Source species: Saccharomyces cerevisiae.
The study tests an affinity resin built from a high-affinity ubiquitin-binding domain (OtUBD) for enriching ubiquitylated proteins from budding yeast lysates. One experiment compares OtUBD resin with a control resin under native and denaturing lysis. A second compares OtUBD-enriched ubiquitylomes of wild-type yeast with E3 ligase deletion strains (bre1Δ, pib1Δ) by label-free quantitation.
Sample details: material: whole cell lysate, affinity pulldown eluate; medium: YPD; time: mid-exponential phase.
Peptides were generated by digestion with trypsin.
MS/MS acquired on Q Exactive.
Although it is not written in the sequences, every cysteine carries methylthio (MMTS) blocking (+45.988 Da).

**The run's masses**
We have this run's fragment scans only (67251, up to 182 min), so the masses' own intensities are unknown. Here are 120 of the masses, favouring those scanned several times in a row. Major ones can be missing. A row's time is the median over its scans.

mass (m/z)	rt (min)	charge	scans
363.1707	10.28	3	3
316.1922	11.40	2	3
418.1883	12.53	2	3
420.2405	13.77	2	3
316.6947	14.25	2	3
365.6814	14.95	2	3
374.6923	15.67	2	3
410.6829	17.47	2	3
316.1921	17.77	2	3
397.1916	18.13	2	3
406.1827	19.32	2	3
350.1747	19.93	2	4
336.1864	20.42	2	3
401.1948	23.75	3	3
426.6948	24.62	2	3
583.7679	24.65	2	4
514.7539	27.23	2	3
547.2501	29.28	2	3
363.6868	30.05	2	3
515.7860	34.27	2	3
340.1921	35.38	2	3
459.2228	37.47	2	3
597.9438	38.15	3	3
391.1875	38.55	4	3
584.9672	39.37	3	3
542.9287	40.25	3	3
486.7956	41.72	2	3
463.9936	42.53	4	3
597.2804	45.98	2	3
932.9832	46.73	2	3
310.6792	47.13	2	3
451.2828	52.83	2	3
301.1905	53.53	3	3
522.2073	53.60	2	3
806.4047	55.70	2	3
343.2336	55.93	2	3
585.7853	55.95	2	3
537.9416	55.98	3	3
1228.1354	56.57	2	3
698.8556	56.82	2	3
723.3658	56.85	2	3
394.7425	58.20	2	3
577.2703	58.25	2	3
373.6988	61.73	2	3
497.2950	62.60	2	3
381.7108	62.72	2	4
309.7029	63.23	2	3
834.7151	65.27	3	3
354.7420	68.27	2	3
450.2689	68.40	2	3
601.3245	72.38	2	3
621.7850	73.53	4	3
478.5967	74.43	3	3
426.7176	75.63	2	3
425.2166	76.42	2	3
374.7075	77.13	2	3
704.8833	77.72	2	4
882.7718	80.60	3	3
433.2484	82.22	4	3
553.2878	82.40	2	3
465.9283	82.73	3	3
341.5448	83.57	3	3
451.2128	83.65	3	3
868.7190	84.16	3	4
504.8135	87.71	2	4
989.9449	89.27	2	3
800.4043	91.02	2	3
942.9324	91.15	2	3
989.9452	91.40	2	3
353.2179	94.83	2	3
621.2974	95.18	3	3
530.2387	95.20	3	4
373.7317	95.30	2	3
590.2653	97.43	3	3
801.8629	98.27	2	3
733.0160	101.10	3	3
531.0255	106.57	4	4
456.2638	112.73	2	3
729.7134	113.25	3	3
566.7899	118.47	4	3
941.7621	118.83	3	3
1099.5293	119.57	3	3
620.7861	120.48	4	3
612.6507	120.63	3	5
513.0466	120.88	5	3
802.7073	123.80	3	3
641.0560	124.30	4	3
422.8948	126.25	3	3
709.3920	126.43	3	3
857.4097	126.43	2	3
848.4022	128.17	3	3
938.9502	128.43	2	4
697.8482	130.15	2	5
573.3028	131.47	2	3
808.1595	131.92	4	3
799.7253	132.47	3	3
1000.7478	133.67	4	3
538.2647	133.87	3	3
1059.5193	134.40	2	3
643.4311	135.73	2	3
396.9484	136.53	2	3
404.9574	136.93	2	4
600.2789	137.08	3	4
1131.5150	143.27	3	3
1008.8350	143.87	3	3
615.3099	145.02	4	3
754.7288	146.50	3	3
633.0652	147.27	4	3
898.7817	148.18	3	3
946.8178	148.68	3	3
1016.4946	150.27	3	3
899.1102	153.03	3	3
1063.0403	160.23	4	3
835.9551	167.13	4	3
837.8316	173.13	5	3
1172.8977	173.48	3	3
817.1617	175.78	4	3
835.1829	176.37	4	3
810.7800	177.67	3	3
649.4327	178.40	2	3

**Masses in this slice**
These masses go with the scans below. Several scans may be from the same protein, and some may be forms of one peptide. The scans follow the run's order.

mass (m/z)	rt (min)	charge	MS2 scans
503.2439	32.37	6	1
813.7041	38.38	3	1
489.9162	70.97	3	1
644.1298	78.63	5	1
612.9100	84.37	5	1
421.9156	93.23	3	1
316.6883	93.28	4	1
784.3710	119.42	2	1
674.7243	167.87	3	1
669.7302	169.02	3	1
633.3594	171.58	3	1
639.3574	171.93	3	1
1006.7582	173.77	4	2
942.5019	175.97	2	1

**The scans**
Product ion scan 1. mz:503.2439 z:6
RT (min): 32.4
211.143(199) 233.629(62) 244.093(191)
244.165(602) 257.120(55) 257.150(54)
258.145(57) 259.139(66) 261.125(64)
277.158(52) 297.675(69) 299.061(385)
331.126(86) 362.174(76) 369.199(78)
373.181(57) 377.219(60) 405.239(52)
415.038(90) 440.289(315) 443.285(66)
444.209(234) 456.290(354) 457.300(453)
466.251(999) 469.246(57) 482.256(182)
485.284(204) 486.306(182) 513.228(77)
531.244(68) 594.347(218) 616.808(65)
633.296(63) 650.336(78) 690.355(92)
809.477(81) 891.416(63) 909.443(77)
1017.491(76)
Assignments: 233.629 (y(4)++) | 297.675 (y(5)++) | 331.126 (SNE internal) | 369.199 (y(3)) | 405.239 (y(7)++) | 444.209 (b(4)) | 466.251 (y(4)) | 513.228 (b(5)-H2O) | 531.244 (b(5)) | 594.347 (y(5)) | 650.336 (y(11)++) | 690.355 (PLLNHD internal) | 809.477 (y(7)) | 891.416 (y(15)++)
Candidate sequences: {"LSNESQPLLNHDDHDHSHESKKPGHR": "90%"}

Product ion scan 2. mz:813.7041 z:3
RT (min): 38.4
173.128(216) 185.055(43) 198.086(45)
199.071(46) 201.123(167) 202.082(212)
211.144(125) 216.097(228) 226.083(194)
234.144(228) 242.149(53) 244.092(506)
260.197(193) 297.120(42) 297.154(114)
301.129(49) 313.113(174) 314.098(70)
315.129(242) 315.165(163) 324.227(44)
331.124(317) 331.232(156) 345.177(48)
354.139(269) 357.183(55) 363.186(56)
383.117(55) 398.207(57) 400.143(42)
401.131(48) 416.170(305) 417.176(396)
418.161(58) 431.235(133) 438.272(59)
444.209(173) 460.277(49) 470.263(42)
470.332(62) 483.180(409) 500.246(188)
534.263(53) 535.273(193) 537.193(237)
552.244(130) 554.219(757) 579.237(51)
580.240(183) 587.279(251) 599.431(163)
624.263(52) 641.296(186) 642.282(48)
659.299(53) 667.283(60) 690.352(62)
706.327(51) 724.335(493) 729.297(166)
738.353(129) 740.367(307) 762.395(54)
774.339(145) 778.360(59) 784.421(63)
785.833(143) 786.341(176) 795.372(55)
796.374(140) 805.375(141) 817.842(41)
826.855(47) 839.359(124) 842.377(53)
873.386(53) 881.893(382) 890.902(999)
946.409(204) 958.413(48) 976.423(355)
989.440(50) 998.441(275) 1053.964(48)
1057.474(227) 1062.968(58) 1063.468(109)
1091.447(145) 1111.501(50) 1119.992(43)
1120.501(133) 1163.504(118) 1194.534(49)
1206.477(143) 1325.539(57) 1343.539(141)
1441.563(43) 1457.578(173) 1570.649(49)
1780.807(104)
Assignments: 173.128 (a(2)) | 198.086 (SQ-H2O internal) | 201.123 (b(2)) | 202.082 (SN internal) | 211.144 (PL internal) | 216.097 (SQ internal) | 226.083 (NE-H2O internal) | 234.144 (y(2)) | 244.092 (NE internal) | 297.154 (b(3)-H2O) | 313.113 (SNE-H2O internal) | 315.165 (b(3)) | 324.227 (PLL internal) | 331.124 (SNE internal) | 345.177 (y(3)-H2O) | 354.139 (SHE internal) | 363.186 (y(3)) | 438.272 (PLLN internal) | 444.209 (b(4)) | 500.246 (y(4)) | 587.279 (y(5)) | 641.296 (b(6)-H2O) | 659.299 (b(6)) | 690.352 (PLLNHD internal) | 706.327 (y(6)-H2O) | 724.335 (y(6)) | 729.297 (y(12)++) | 785.833 (y(13)++) | 786.341 (y(13)++ M+1) | 839.359 (y(7)) | 842.377 (y(14)++) | 881.893 (y(15)-H2O++) | 890.902 (y(15)++) | 946.409 (y(16)-NH3++) | 958.413 (y(8)-H2O) | 976.423 (y(8)) | 989.440 (y(17)-H2O++) | 998.441 (y(17)++) | 1053.964 (y(18)-H2O++) | 1062.968 (y(18)++) | 1063.468 (y(18)++ M+1) | 1091.447 (y(9)) | 1119.992 (y(19)++) | 1163.504 (y(20)++) | 1206.477 (y(10)) | 1343.539 (y(11)) | 1457.578 (y(12)) | 1570.649 (y(13)) | 1780.807 (y(15))
Candidate sequences: {"LSNESQPLLNHDDHDHSHESK": "99%"}

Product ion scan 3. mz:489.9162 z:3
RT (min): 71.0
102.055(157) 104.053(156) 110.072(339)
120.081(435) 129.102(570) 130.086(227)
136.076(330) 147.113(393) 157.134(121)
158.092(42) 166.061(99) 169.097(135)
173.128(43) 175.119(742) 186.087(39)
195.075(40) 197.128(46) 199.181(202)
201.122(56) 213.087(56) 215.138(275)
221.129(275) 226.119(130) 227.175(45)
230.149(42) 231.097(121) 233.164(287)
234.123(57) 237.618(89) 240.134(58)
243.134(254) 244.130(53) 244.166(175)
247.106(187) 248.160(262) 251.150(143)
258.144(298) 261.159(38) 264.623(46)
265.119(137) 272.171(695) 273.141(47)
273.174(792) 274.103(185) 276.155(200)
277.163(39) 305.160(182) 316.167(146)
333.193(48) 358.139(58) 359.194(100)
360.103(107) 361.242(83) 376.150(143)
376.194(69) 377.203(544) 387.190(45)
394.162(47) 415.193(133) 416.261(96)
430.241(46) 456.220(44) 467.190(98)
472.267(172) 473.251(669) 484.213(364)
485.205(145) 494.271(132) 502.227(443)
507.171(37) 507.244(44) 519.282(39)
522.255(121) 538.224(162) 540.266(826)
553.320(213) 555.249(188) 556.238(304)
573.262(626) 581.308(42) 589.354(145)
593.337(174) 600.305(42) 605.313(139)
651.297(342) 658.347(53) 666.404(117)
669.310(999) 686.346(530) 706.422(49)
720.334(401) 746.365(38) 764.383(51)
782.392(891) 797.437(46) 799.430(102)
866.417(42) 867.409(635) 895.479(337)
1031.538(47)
Assignments: 102.055 (Imm-E) | 129.102 (y(1)-H2O) | 130.086 (y(1)-NH3) | 136.076 (Imm-Y) | 147.113 (y(1)) | 199.181 (LL-CO internal) | 213.087 (TE-H2O internal) | 215.138 (LE-CO internal) | 226.119 (b(2)-H2O) | 227.175 (LL internal) | 231.097 (TE internal) | 243.134 (LE internal) | 244.130 (b(2)) | 247.106 (YT-H2O internal) | 258.144 (y(2)-H2O) | 265.119 (YT internal) | 276.155 (y(2)) | 359.194 (y(3)-H2O) | 376.150 (EYT-H2O internal) | 377.203 (y(3)) | 394.162 (EYT internal) | 415.193 (b(4)) | 484.213 (b(5)-H2O) | 502.227 (b(5)) | 507.244 (LEYT internal) | 519.282 (LLEY internal) | 522.255 (y(4)-H2O) | 540.266 (y(4)) | 555.249 (b(6)-H2O) | 556.238 (b(6)-NH3) | 573.262 (b(6)) | 651.297 (y(5)-H2O) | 658.347 (a(7)) | 669.310 (y(5)) | 686.346 (b(7)) | 764.383 (y(6)-H2O) | 782.392 (y(6)) | 799.430 (b(8)) | 895.479 (y(7))
Candidate sequences: {"DKGNSALLEYTEK": "99%"}

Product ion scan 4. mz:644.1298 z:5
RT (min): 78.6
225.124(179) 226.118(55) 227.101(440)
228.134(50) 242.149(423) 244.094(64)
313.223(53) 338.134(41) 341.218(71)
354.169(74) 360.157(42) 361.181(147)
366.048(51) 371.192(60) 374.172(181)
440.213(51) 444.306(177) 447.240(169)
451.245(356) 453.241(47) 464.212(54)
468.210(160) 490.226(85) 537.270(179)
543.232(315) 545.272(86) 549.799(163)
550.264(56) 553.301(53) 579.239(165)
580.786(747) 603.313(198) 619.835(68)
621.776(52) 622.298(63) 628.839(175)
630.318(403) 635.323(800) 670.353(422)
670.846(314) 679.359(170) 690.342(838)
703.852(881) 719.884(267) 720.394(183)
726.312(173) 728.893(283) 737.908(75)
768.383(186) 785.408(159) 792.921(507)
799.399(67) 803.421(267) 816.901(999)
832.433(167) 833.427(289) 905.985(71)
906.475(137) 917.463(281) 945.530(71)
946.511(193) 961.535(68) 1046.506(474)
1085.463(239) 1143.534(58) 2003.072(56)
Assignments: 226.118 (QP internal) | 227.101 (PE internal) | 228.134 (VQ internal) | 244.094 (NE internal) | 374.172 (PEF internal) | 444.306 (y(3)) | 451.245 (y(7)++) | 453.241 (b(12)+++) | 537.270 (y(9)++) | 549.799 (b(9)++) | 580.786 (y(10)++) | 619.835 (b(11)-H2O++) | 628.839 (b(11)++) | 630.318 (y(11)++) | 670.846 (b(12)-NH3++) | 679.359 (b(12)++) | 703.852 (y(12)++) | 719.884 (b(13)-H2O++) | 728.893 (b(13)++) | 768.383 (y(13)++) | 792.921 (b(14)++) | 816.901 (y(14)++) | 961.535 (b(8)) | 1143.534 (y(10)-NH3)
Candidate sequences: {"KIFHQHGIHSATVQPEFVSGDVNEDIRR": "90%"}

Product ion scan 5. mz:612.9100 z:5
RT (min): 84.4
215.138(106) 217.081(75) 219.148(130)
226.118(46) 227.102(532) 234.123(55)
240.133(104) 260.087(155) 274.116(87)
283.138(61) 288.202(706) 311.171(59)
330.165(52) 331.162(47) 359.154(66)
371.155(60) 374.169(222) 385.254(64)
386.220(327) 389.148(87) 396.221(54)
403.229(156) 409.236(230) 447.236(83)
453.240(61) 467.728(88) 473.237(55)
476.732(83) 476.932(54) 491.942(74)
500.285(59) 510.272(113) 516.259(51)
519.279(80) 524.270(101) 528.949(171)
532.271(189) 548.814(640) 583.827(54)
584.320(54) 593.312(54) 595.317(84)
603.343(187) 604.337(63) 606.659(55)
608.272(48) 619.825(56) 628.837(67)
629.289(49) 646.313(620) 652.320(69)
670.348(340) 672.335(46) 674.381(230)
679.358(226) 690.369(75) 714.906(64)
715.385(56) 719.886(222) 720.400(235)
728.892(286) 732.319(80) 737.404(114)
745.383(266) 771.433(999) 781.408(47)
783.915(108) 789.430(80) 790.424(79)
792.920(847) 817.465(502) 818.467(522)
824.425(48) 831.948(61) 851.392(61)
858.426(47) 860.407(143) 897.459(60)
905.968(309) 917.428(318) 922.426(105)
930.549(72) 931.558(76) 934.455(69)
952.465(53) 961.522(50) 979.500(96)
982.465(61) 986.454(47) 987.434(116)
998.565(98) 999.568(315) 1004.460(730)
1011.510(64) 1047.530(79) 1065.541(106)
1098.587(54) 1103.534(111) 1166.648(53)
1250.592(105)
Against scan 4, this peptide measures about 156.10 Da lighter. The peaks in common include scan 4's b(11)++, b(12)++, b(12)+++, b(13)++ and b(14)++. Moved by the same mass: scan 4's y(3) to 288.202 (y(2) here).
Assignments: 226.118 (QP internal) | 227.102 (PE internal) | 260.087 (SGD internal) | 288.202 (y(2)) | 359.154 (VSGD internal) | 374.169 (PEF internal) | 396.221 (b(6)++) | 403.229 (y(3)) | 453.240 (b(12)+++) | 473.237 (PEFV internal) | 528.949 (b(14)+++) | 532.271 (y(4)) | 593.312 (b(10)++) | 619.825 (b(11)-H2O++) | 628.837 (b(11)++) | 629.289 (y(5)-NH3) | 646.313 (y(5)) | 670.348 (b(12)-H2O++) | 679.358 (b(12)++) | 719.886 (b(13)-H2O++) | 728.892 (b(13)++) | 745.383 (y(6)) | 783.915 (b(14)-H2O++) | 792.920 (b(14)++) | 860.407 (y(7)) | 897.459 (b(16)-NH3++) | 905.968 (b(16)++) | 917.428 (y(8)) | 979.500 (b(17)++) | 986.454 (y(9)-H2O) | 987.434 (y(9)-NH3) | 1004.460 (y(9)) | 1098.587 (b(9)) | 1103.534 (y(10)) | 1250.592 (y(11))
Candidate sequences: {"KIFHQHGIHSATVQPEFVSGDVNEDIR": "99%"}
Probable second peptide in the scan: EKQFHPANLPASEVLR/3 at m/z 612.66, with 603.343 (y(5)) | 674.381 (y(6)) | 771.433 (y(7)) | 952.465 (b(8)) | 998.565 (y(9)) | 1065.541 (b(9)) | 1166.648 (y(11))

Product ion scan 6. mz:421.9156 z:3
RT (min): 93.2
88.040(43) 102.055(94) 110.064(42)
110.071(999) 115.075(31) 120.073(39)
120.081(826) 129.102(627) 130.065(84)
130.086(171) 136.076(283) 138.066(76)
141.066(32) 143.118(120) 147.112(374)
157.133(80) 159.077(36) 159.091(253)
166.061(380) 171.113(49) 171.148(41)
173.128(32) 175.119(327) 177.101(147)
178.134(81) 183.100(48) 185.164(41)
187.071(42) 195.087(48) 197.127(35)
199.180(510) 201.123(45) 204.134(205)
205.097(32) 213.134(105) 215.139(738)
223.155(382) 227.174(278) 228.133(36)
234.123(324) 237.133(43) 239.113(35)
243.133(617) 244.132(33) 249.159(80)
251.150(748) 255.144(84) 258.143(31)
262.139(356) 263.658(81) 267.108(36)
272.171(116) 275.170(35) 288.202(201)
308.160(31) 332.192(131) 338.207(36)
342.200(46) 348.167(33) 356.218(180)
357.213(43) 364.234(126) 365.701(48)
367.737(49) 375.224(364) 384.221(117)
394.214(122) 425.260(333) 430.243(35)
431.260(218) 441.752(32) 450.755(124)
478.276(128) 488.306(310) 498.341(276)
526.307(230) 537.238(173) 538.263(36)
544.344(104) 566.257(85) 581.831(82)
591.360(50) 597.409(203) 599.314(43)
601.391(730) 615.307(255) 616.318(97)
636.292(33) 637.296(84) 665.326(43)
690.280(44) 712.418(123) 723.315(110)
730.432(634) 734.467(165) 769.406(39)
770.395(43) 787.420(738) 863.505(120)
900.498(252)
Assignments: 110.071 (Imm-H) | 120.081 (Imm-F) | 175.119 (y(1)) | 213.134 (y(3)++) | 223.155 (a(2)) | 228.133 (LGG internal) | 251.150 (b(2)) | 255.144 (y(4)-NH3++) | 263.658 (y(4)++) | 288.202 (y(2)) | 364.234 (b(3)) | 365.701 (y(6)++) | 384.221 (y(10)+++) | 394.214 (y(7)++) | 425.260 (y(3)) | 441.752 (y(8)-H2O++) | 450.755 (y(8)++) | 526.307 (y(4)) | 591.360 (b(6)) | 769.406 (y(7)-H2O) | 770.395 (y(7)-NH3) | 787.420 (y(7)) | 900.498 (y(8))
Candidate sequences: {"IHILGGFTHIR": "99%"}

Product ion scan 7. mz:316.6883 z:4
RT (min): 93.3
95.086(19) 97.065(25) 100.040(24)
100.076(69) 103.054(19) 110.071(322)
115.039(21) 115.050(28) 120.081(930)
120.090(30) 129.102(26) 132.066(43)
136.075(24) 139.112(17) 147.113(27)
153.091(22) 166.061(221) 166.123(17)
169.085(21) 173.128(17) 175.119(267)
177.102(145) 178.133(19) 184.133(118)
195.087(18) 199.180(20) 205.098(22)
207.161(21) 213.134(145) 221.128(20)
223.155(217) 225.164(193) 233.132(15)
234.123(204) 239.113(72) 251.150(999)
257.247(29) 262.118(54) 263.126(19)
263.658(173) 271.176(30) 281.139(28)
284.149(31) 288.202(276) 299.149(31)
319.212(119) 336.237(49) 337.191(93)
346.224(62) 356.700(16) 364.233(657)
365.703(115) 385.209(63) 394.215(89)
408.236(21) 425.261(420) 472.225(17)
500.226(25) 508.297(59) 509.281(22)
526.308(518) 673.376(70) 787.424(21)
Same neutral mass as scan 6, at another charge and at about the same time. Shared peaks include that scan's y(2), y(3), y(3)++, y(4), y(4)++, y(6)++, y(7) and y(7)++.
Assignments: 110.071 (Imm-H) | 115.050 (GG internal) | 120.081 (Imm-F) | 175.119 (y(1)) | 177.102 (GF-CO internal) | 205.098 (GF internal) | 213.134 (y(3)++) | 223.155 (a(2)) | 239.113 (TH internal) | 251.150 (b(2)) | 262.118 (GGF internal) | 263.658 (y(4)++) | 271.176 (y(2)-NH3) | 288.202 (y(2)) | 336.237 (a(3)) | 337.191 (y(5)++) | 346.224 (b(3)-H2O) | 356.700 (y(6)-H2O++) | 364.233 (b(3)) | 365.703 (y(6)++) | 385.209 (y(7)-H2O++) | 394.215 (y(7)++) | 408.236 (y(3)-NH3) | 425.261 (y(3)) | 508.297 (y(4)-H2O) | 509.281 (y(4)-NH3) | 526.308 (y(4)) | 673.376 (y(5)) | 787.424 (y(7))
Candidate sequences: {"IHILGGFTHIR": "99%"}

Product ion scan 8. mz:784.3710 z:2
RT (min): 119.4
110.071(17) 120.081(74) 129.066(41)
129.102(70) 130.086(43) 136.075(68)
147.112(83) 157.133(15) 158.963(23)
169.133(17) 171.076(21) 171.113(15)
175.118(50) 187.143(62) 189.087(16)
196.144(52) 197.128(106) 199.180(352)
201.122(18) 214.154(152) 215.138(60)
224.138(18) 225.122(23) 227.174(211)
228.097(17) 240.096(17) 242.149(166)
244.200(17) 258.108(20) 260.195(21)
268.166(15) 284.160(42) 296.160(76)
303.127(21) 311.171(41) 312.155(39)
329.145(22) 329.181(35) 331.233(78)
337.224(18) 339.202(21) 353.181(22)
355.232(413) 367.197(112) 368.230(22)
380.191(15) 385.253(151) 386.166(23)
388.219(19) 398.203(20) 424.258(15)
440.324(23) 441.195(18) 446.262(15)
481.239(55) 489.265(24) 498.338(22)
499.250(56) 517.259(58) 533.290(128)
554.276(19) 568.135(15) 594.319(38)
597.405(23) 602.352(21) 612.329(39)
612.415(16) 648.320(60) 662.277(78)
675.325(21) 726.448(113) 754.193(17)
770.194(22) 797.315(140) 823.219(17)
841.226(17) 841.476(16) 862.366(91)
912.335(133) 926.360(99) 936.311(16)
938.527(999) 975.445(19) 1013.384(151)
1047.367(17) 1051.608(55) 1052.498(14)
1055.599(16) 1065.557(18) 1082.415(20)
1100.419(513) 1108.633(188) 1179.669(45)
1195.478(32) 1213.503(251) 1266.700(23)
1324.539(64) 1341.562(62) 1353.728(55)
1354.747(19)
Assignments: 129.102 (y(1)-H2O) | 130.086 (y(1)-NH3) | 147.112 (y(1)) | 171.076 (ST-H2O internal) | 189.087 (ST internal) | 199.180 (a(2)) | 201.122 (IS internal) | 214.154 (LQ-CO internal) | 227.174 (b(2)) | 242.149 (LQ internal) | 260.195 (y(2)) | 311.171 (QIS-H2O internal) | 329.181 (QIS internal) | 331.233 (y(3)) | 337.224 (b(3)-H2O) | 355.232 (b(3)) | 446.262 (y(4)) | 533.290 (y(5)) | 648.320 (y(6)) | 662.277 (y(12)-H2O++) | 797.315 (y(7)) | 912.335 (y(8)) | 1013.384 (y(9)) | 1082.415 (y(10)-H2O) | 1100.419 (y(10)) | 1213.503 (y(11)) | 1324.539 (y(12)-NH3) | 1341.562 (y(12))
Candidate sequences: {"LLQISTDCDSDALK": "99%"}

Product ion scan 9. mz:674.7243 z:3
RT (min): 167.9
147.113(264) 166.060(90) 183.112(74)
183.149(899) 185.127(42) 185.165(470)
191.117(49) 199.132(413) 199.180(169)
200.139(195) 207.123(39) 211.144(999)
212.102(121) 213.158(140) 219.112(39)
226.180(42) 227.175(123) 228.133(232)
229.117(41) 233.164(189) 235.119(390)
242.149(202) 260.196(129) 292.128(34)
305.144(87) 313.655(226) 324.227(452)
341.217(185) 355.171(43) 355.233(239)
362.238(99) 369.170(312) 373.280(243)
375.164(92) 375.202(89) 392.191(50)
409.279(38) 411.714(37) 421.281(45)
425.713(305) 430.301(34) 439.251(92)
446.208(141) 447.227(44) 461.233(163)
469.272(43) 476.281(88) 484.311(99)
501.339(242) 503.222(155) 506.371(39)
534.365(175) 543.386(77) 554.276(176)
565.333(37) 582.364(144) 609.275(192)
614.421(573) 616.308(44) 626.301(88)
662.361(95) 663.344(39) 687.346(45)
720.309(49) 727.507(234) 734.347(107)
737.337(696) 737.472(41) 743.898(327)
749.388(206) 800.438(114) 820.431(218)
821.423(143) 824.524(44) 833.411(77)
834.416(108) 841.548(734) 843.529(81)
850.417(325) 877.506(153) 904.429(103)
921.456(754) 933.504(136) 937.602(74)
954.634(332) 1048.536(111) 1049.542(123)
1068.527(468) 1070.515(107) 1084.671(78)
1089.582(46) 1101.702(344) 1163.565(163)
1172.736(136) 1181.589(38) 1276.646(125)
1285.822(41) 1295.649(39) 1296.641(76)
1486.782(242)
Assignments: 147.113 (y(1)) | 185.165 (a(2)) | 213.158 (b(2)) | 362.238 (y(3)) | 375.202 (y(6)++) | 476.281 (y(4)) | 662.361 (y(5)) | 743.898 (y(13)++) | 749.388 (y(6)) | 800.438 (y(14)++) | 820.431 (y(7)) | 933.504 (y(8)) | 1048.536 (y(9)) | 1049.542 (y(9) M+1) | 1163.565 (y(10)) | 1276.646 (y(11)) | 1486.782 (y(13))
Candidate sequences: {"VLPILPLIDDLASWNSKK": "99%"}
Probable second peptide in the scan: PHPNYQLAFLNIIQLLK/3 at m/z 674.72, with 235.119 (b(2)) | 260.196 (y(2)) | 373.280 (y(3)) | 501.339 (y(4)) | 609.275 (b(5)) | 614.421 (y(5)) | 727.507 (y(6)) | 737.337 (b(6)) | 841.548 (y(7)) | 850.417 (b(7)) | 921.456 (b(8)) | 954.634 (y(8)) | 1068.527 (b(9)) | 1101.702 (y(9)) | 1172.736 (y(10)) | 1285.822 (y(11)) | 1295.649 (b(11))

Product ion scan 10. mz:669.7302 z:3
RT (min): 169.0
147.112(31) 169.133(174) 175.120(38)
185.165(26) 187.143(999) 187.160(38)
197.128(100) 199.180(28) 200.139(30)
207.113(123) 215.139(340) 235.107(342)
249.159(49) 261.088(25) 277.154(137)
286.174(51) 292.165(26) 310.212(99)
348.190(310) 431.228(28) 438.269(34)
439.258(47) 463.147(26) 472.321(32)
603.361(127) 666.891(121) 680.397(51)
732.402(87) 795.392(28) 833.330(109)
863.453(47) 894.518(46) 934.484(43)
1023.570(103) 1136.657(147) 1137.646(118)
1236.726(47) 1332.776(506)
Assignments: 147.112 (y(1)) | 187.143 (a(2)) | 197.128 (b(2)-H2O) | 207.113 (AY-CO internal) | 215.139 (b(2)) | 235.107 (AY internal) | 249.159 (YL-CO internal) | 277.154 (YL internal) | 286.174 (b(3)) | 292.165 (YK internal) | 310.212 (IPV internal) | 348.190 (LAY internal) | 431.228 (b(4)-H2O) | 438.269 (y(3)) | 439.258 (y(7)-NH3++) | 666.891 (y(11)++) | 680.397 (y(5)) | 1023.570 (y(8)) | 1136.657 (y(9)) | 1332.776 (y(11))
Candidate sequences: {"TLAYLIPVIETILEYKK": "99%"}

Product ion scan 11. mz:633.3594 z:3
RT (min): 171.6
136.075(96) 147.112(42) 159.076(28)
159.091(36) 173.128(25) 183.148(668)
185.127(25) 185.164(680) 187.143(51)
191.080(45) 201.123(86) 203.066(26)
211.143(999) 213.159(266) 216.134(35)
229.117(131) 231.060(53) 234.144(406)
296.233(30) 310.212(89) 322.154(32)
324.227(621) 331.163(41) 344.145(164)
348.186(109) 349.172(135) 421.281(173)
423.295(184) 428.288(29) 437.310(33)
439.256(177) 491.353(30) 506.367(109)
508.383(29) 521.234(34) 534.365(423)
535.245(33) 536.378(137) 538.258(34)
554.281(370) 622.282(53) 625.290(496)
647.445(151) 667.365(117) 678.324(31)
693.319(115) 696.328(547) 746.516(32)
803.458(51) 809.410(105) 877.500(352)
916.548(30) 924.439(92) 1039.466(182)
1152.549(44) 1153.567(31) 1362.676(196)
Relative to scan 9, this peptide measures about 124.09 Da lighter. The peaks in common include scan 9's b(2) and y(1). Moved by the same mass: that scan's y(5) to 538.258 (y(4) here), y(6) to 625.290 (y(5) here), y(7) to 696.328 (y(6) here), y(8) to 809.410 (y(7) here), y(9) to 924.439 (y(8) here).
Assignments: 147.112 (y(1)) | 159.076 (AS internal) | 159.091 (Imm-W) | 183.148 (LP-CO internal) | 185.127 (LA internal) | 185.164 (a(2)) | 201.123 (ID-CO internal) | 203.066 (DD-CO internal) | 211.143 (LP internal) | 213.159 (b(2)) | 216.134 (y(2)-H2O) | 229.117 (ID internal) | 231.060 (DD internal) | 234.144 (y(2)) | 310.212 (b(3)) | 324.227 (LPI internal) | 331.163 (y(3)-NH3) | 344.145 (IDD internal) | 348.186 (y(3)) | 421.281 (PILP internal) | 423.295 (b(4)) | 437.310 (LPIL internal) | 439.256 (PLID internal) | 508.383 (a(5)) | 521.234 (y(4)-NH3) | 534.365 (PILPL internal) | 536.378 (b(5)) | 538.258 (y(4)) | 554.281 (PLIDD internal) | 625.290 (y(5)) | 647.445 (PILPLI internal) | 667.365 (PLIDDL internal) | 678.324 (y(6)-H2O) | 696.328 (y(6)) | 746.516 (b(7)) | 809.410 (y(7)) | 924.439 (y(8)) | 1039.466 (y(9)) | 1152.549 (y(10)) | 1362.676 (y(12))
Candidate sequences: {"VLPILPLIDDLASW(kyn)NSK": "90%"}

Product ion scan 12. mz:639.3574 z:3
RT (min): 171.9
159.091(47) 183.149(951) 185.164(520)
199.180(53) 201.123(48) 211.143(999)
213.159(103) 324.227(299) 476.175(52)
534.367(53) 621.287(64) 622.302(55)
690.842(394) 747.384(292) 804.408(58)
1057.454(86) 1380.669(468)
Assignments: 159.091 (Imm-W) | 183.149 (LP-CO internal) | 185.164 (a(2)) | 211.143 (LP internal) | 213.159 (b(2)) | 324.227 (LPI internal) | 534.367 (PILPL internal) | 690.842 (y(12)++) | 747.384 (y(13)++) | 1057.454 (y(9)) | 1380.669 (y(12))
Candidate sequences: {"VLPILPLIDDLASWNSK with a sodium ion in place of a proton (+21.982 Da) (unlocalised)": "40%", "anything else": "60%"}

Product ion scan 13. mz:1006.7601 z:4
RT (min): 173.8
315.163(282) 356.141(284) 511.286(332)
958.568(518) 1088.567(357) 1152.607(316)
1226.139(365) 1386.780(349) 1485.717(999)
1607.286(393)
Assignments: 315.163 (b(3)) | 511.286 (b(5)) | 958.568 (y(8)) | 1152.607 (y(20)++) | 1226.139 (y(21)++) | 1386.780 (y(12)) | 1607.286 (y(27)++)
Candidate sequences: {"LSNPVLNAPFPEEYFEGLTEEMKEALDLSIENVRK at M+2": "55%", "anything else": "45%"}

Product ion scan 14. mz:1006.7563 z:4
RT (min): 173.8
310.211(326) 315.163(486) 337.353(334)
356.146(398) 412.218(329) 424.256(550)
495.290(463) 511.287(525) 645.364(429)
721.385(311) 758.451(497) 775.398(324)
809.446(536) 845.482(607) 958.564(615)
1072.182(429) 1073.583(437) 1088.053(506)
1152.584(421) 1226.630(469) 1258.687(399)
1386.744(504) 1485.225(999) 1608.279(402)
Assignments: 310.211 (PVL internal) | 315.163 (b(3)) | 356.146 (PEE internal) | 412.218 (b(4)) | 424.256 (NPVL internal) | 495.290 (PVLNA internal) | 511.287 (b(5)) | 645.364 (y(5)) | 721.385 (b(7)-NH3) | 758.451 (y(6)) | 809.446 (b(8)) | 845.482 (y(7)) | 958.564 (y(8)) | 1073.583 (y(9)) | 1088.053 (y(19)++) | 1152.584 (y(20)++) | 1386.744 (y(12)) | 1485.225 (y(25)++)
Candidate sequences: {"LSNPVLNAPFPEEYFEGLTEEMKEALDLSIENVRK at M+2": "90%"}

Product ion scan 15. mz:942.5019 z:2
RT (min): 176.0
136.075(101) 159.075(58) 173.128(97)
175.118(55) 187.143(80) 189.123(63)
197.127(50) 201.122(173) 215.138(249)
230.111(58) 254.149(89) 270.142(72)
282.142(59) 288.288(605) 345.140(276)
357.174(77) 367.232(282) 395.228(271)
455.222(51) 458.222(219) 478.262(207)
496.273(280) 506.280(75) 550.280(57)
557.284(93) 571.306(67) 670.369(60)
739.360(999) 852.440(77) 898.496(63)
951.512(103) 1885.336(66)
Assignments: 159.075 (TG internal) | 173.128 (SL-CO internal) | 187.143 (IT-CO internal) | 189.123 (y(2)) | 197.127 (IT-H2O internal) | 201.122 (SL internal) | 215.138 (IT internal) | 230.111 (TGA internal) | 254.149 (a(3)) | 282.142 (b(3)) | 345.140 (TNE internal) | 357.174 (NEL internal) | 367.232 (a(4)) | 395.228 (b(4)) | 458.222 (ITNE internal) | 478.262 (b(5)-H2O) | 496.273 (b(5)) | 739.360 (b(7)) | 852.440 (b(8)) | 951.512 (b(9))
Candidate sequences: {"(pyro)-QAVITNELVDIITGASSLG": "90%"}

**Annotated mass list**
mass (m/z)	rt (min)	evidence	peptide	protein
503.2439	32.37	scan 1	LSNESQPLLNHDDHDHSHESKKPGHR	ZRC1
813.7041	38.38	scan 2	LSNESQPLLNHDDHDHSHESK	ZRC1
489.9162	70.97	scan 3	DKGNSALLEYTEK	HIS4
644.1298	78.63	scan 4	KIFHQHGIHSATVQPEFVSGDVNEDIRR	ZRC1
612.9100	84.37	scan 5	KIFHQHGIHSATVQPEFVSGDVNEDIR	ZRC1
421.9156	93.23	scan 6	IHILGGFTHIR	PNO1
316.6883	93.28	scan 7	IHILGGFTHIR	PNO1
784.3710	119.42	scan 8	LLQISTDCDSDALK	HIS4
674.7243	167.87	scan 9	VLPILPLIDDLASWNSKK	HIS4
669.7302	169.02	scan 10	TLAYLIPVIETILEYKK	DBP9
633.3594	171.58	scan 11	VLPILPLIDDLASW(kyn)NSK	HIS4
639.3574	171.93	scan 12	VLPILPLIDDLASWNSK + a sodium ion in place of a proton (+21.982 Da) (site open) (only a guess)	HIS4, if the peptide is right
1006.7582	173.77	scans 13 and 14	LSNPVLNAPFPEEYFEGLTEEMKEALDLSIENVRK at M+2	HIS4
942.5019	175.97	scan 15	(pyro)-QAVITNELVDIITGASSLG	ATP3

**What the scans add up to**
- Scans 1, 2, 4 and 5: 4 peptides of Vacuolar zinc transporter ZRC1 (ZRC1, P20107). These scans cover residues 203-228 and 357-384 of its 442 residues.
- Scans 3, 8, 9, 11 and 14: 5 peptides of Histidine biosynthesis trifunctional protein (HIS4, P00815). These scans cover residues 2-19, 206-219, 397-409 and 415-449 of its 799 residues. Scans 12 and 13 may belong here too.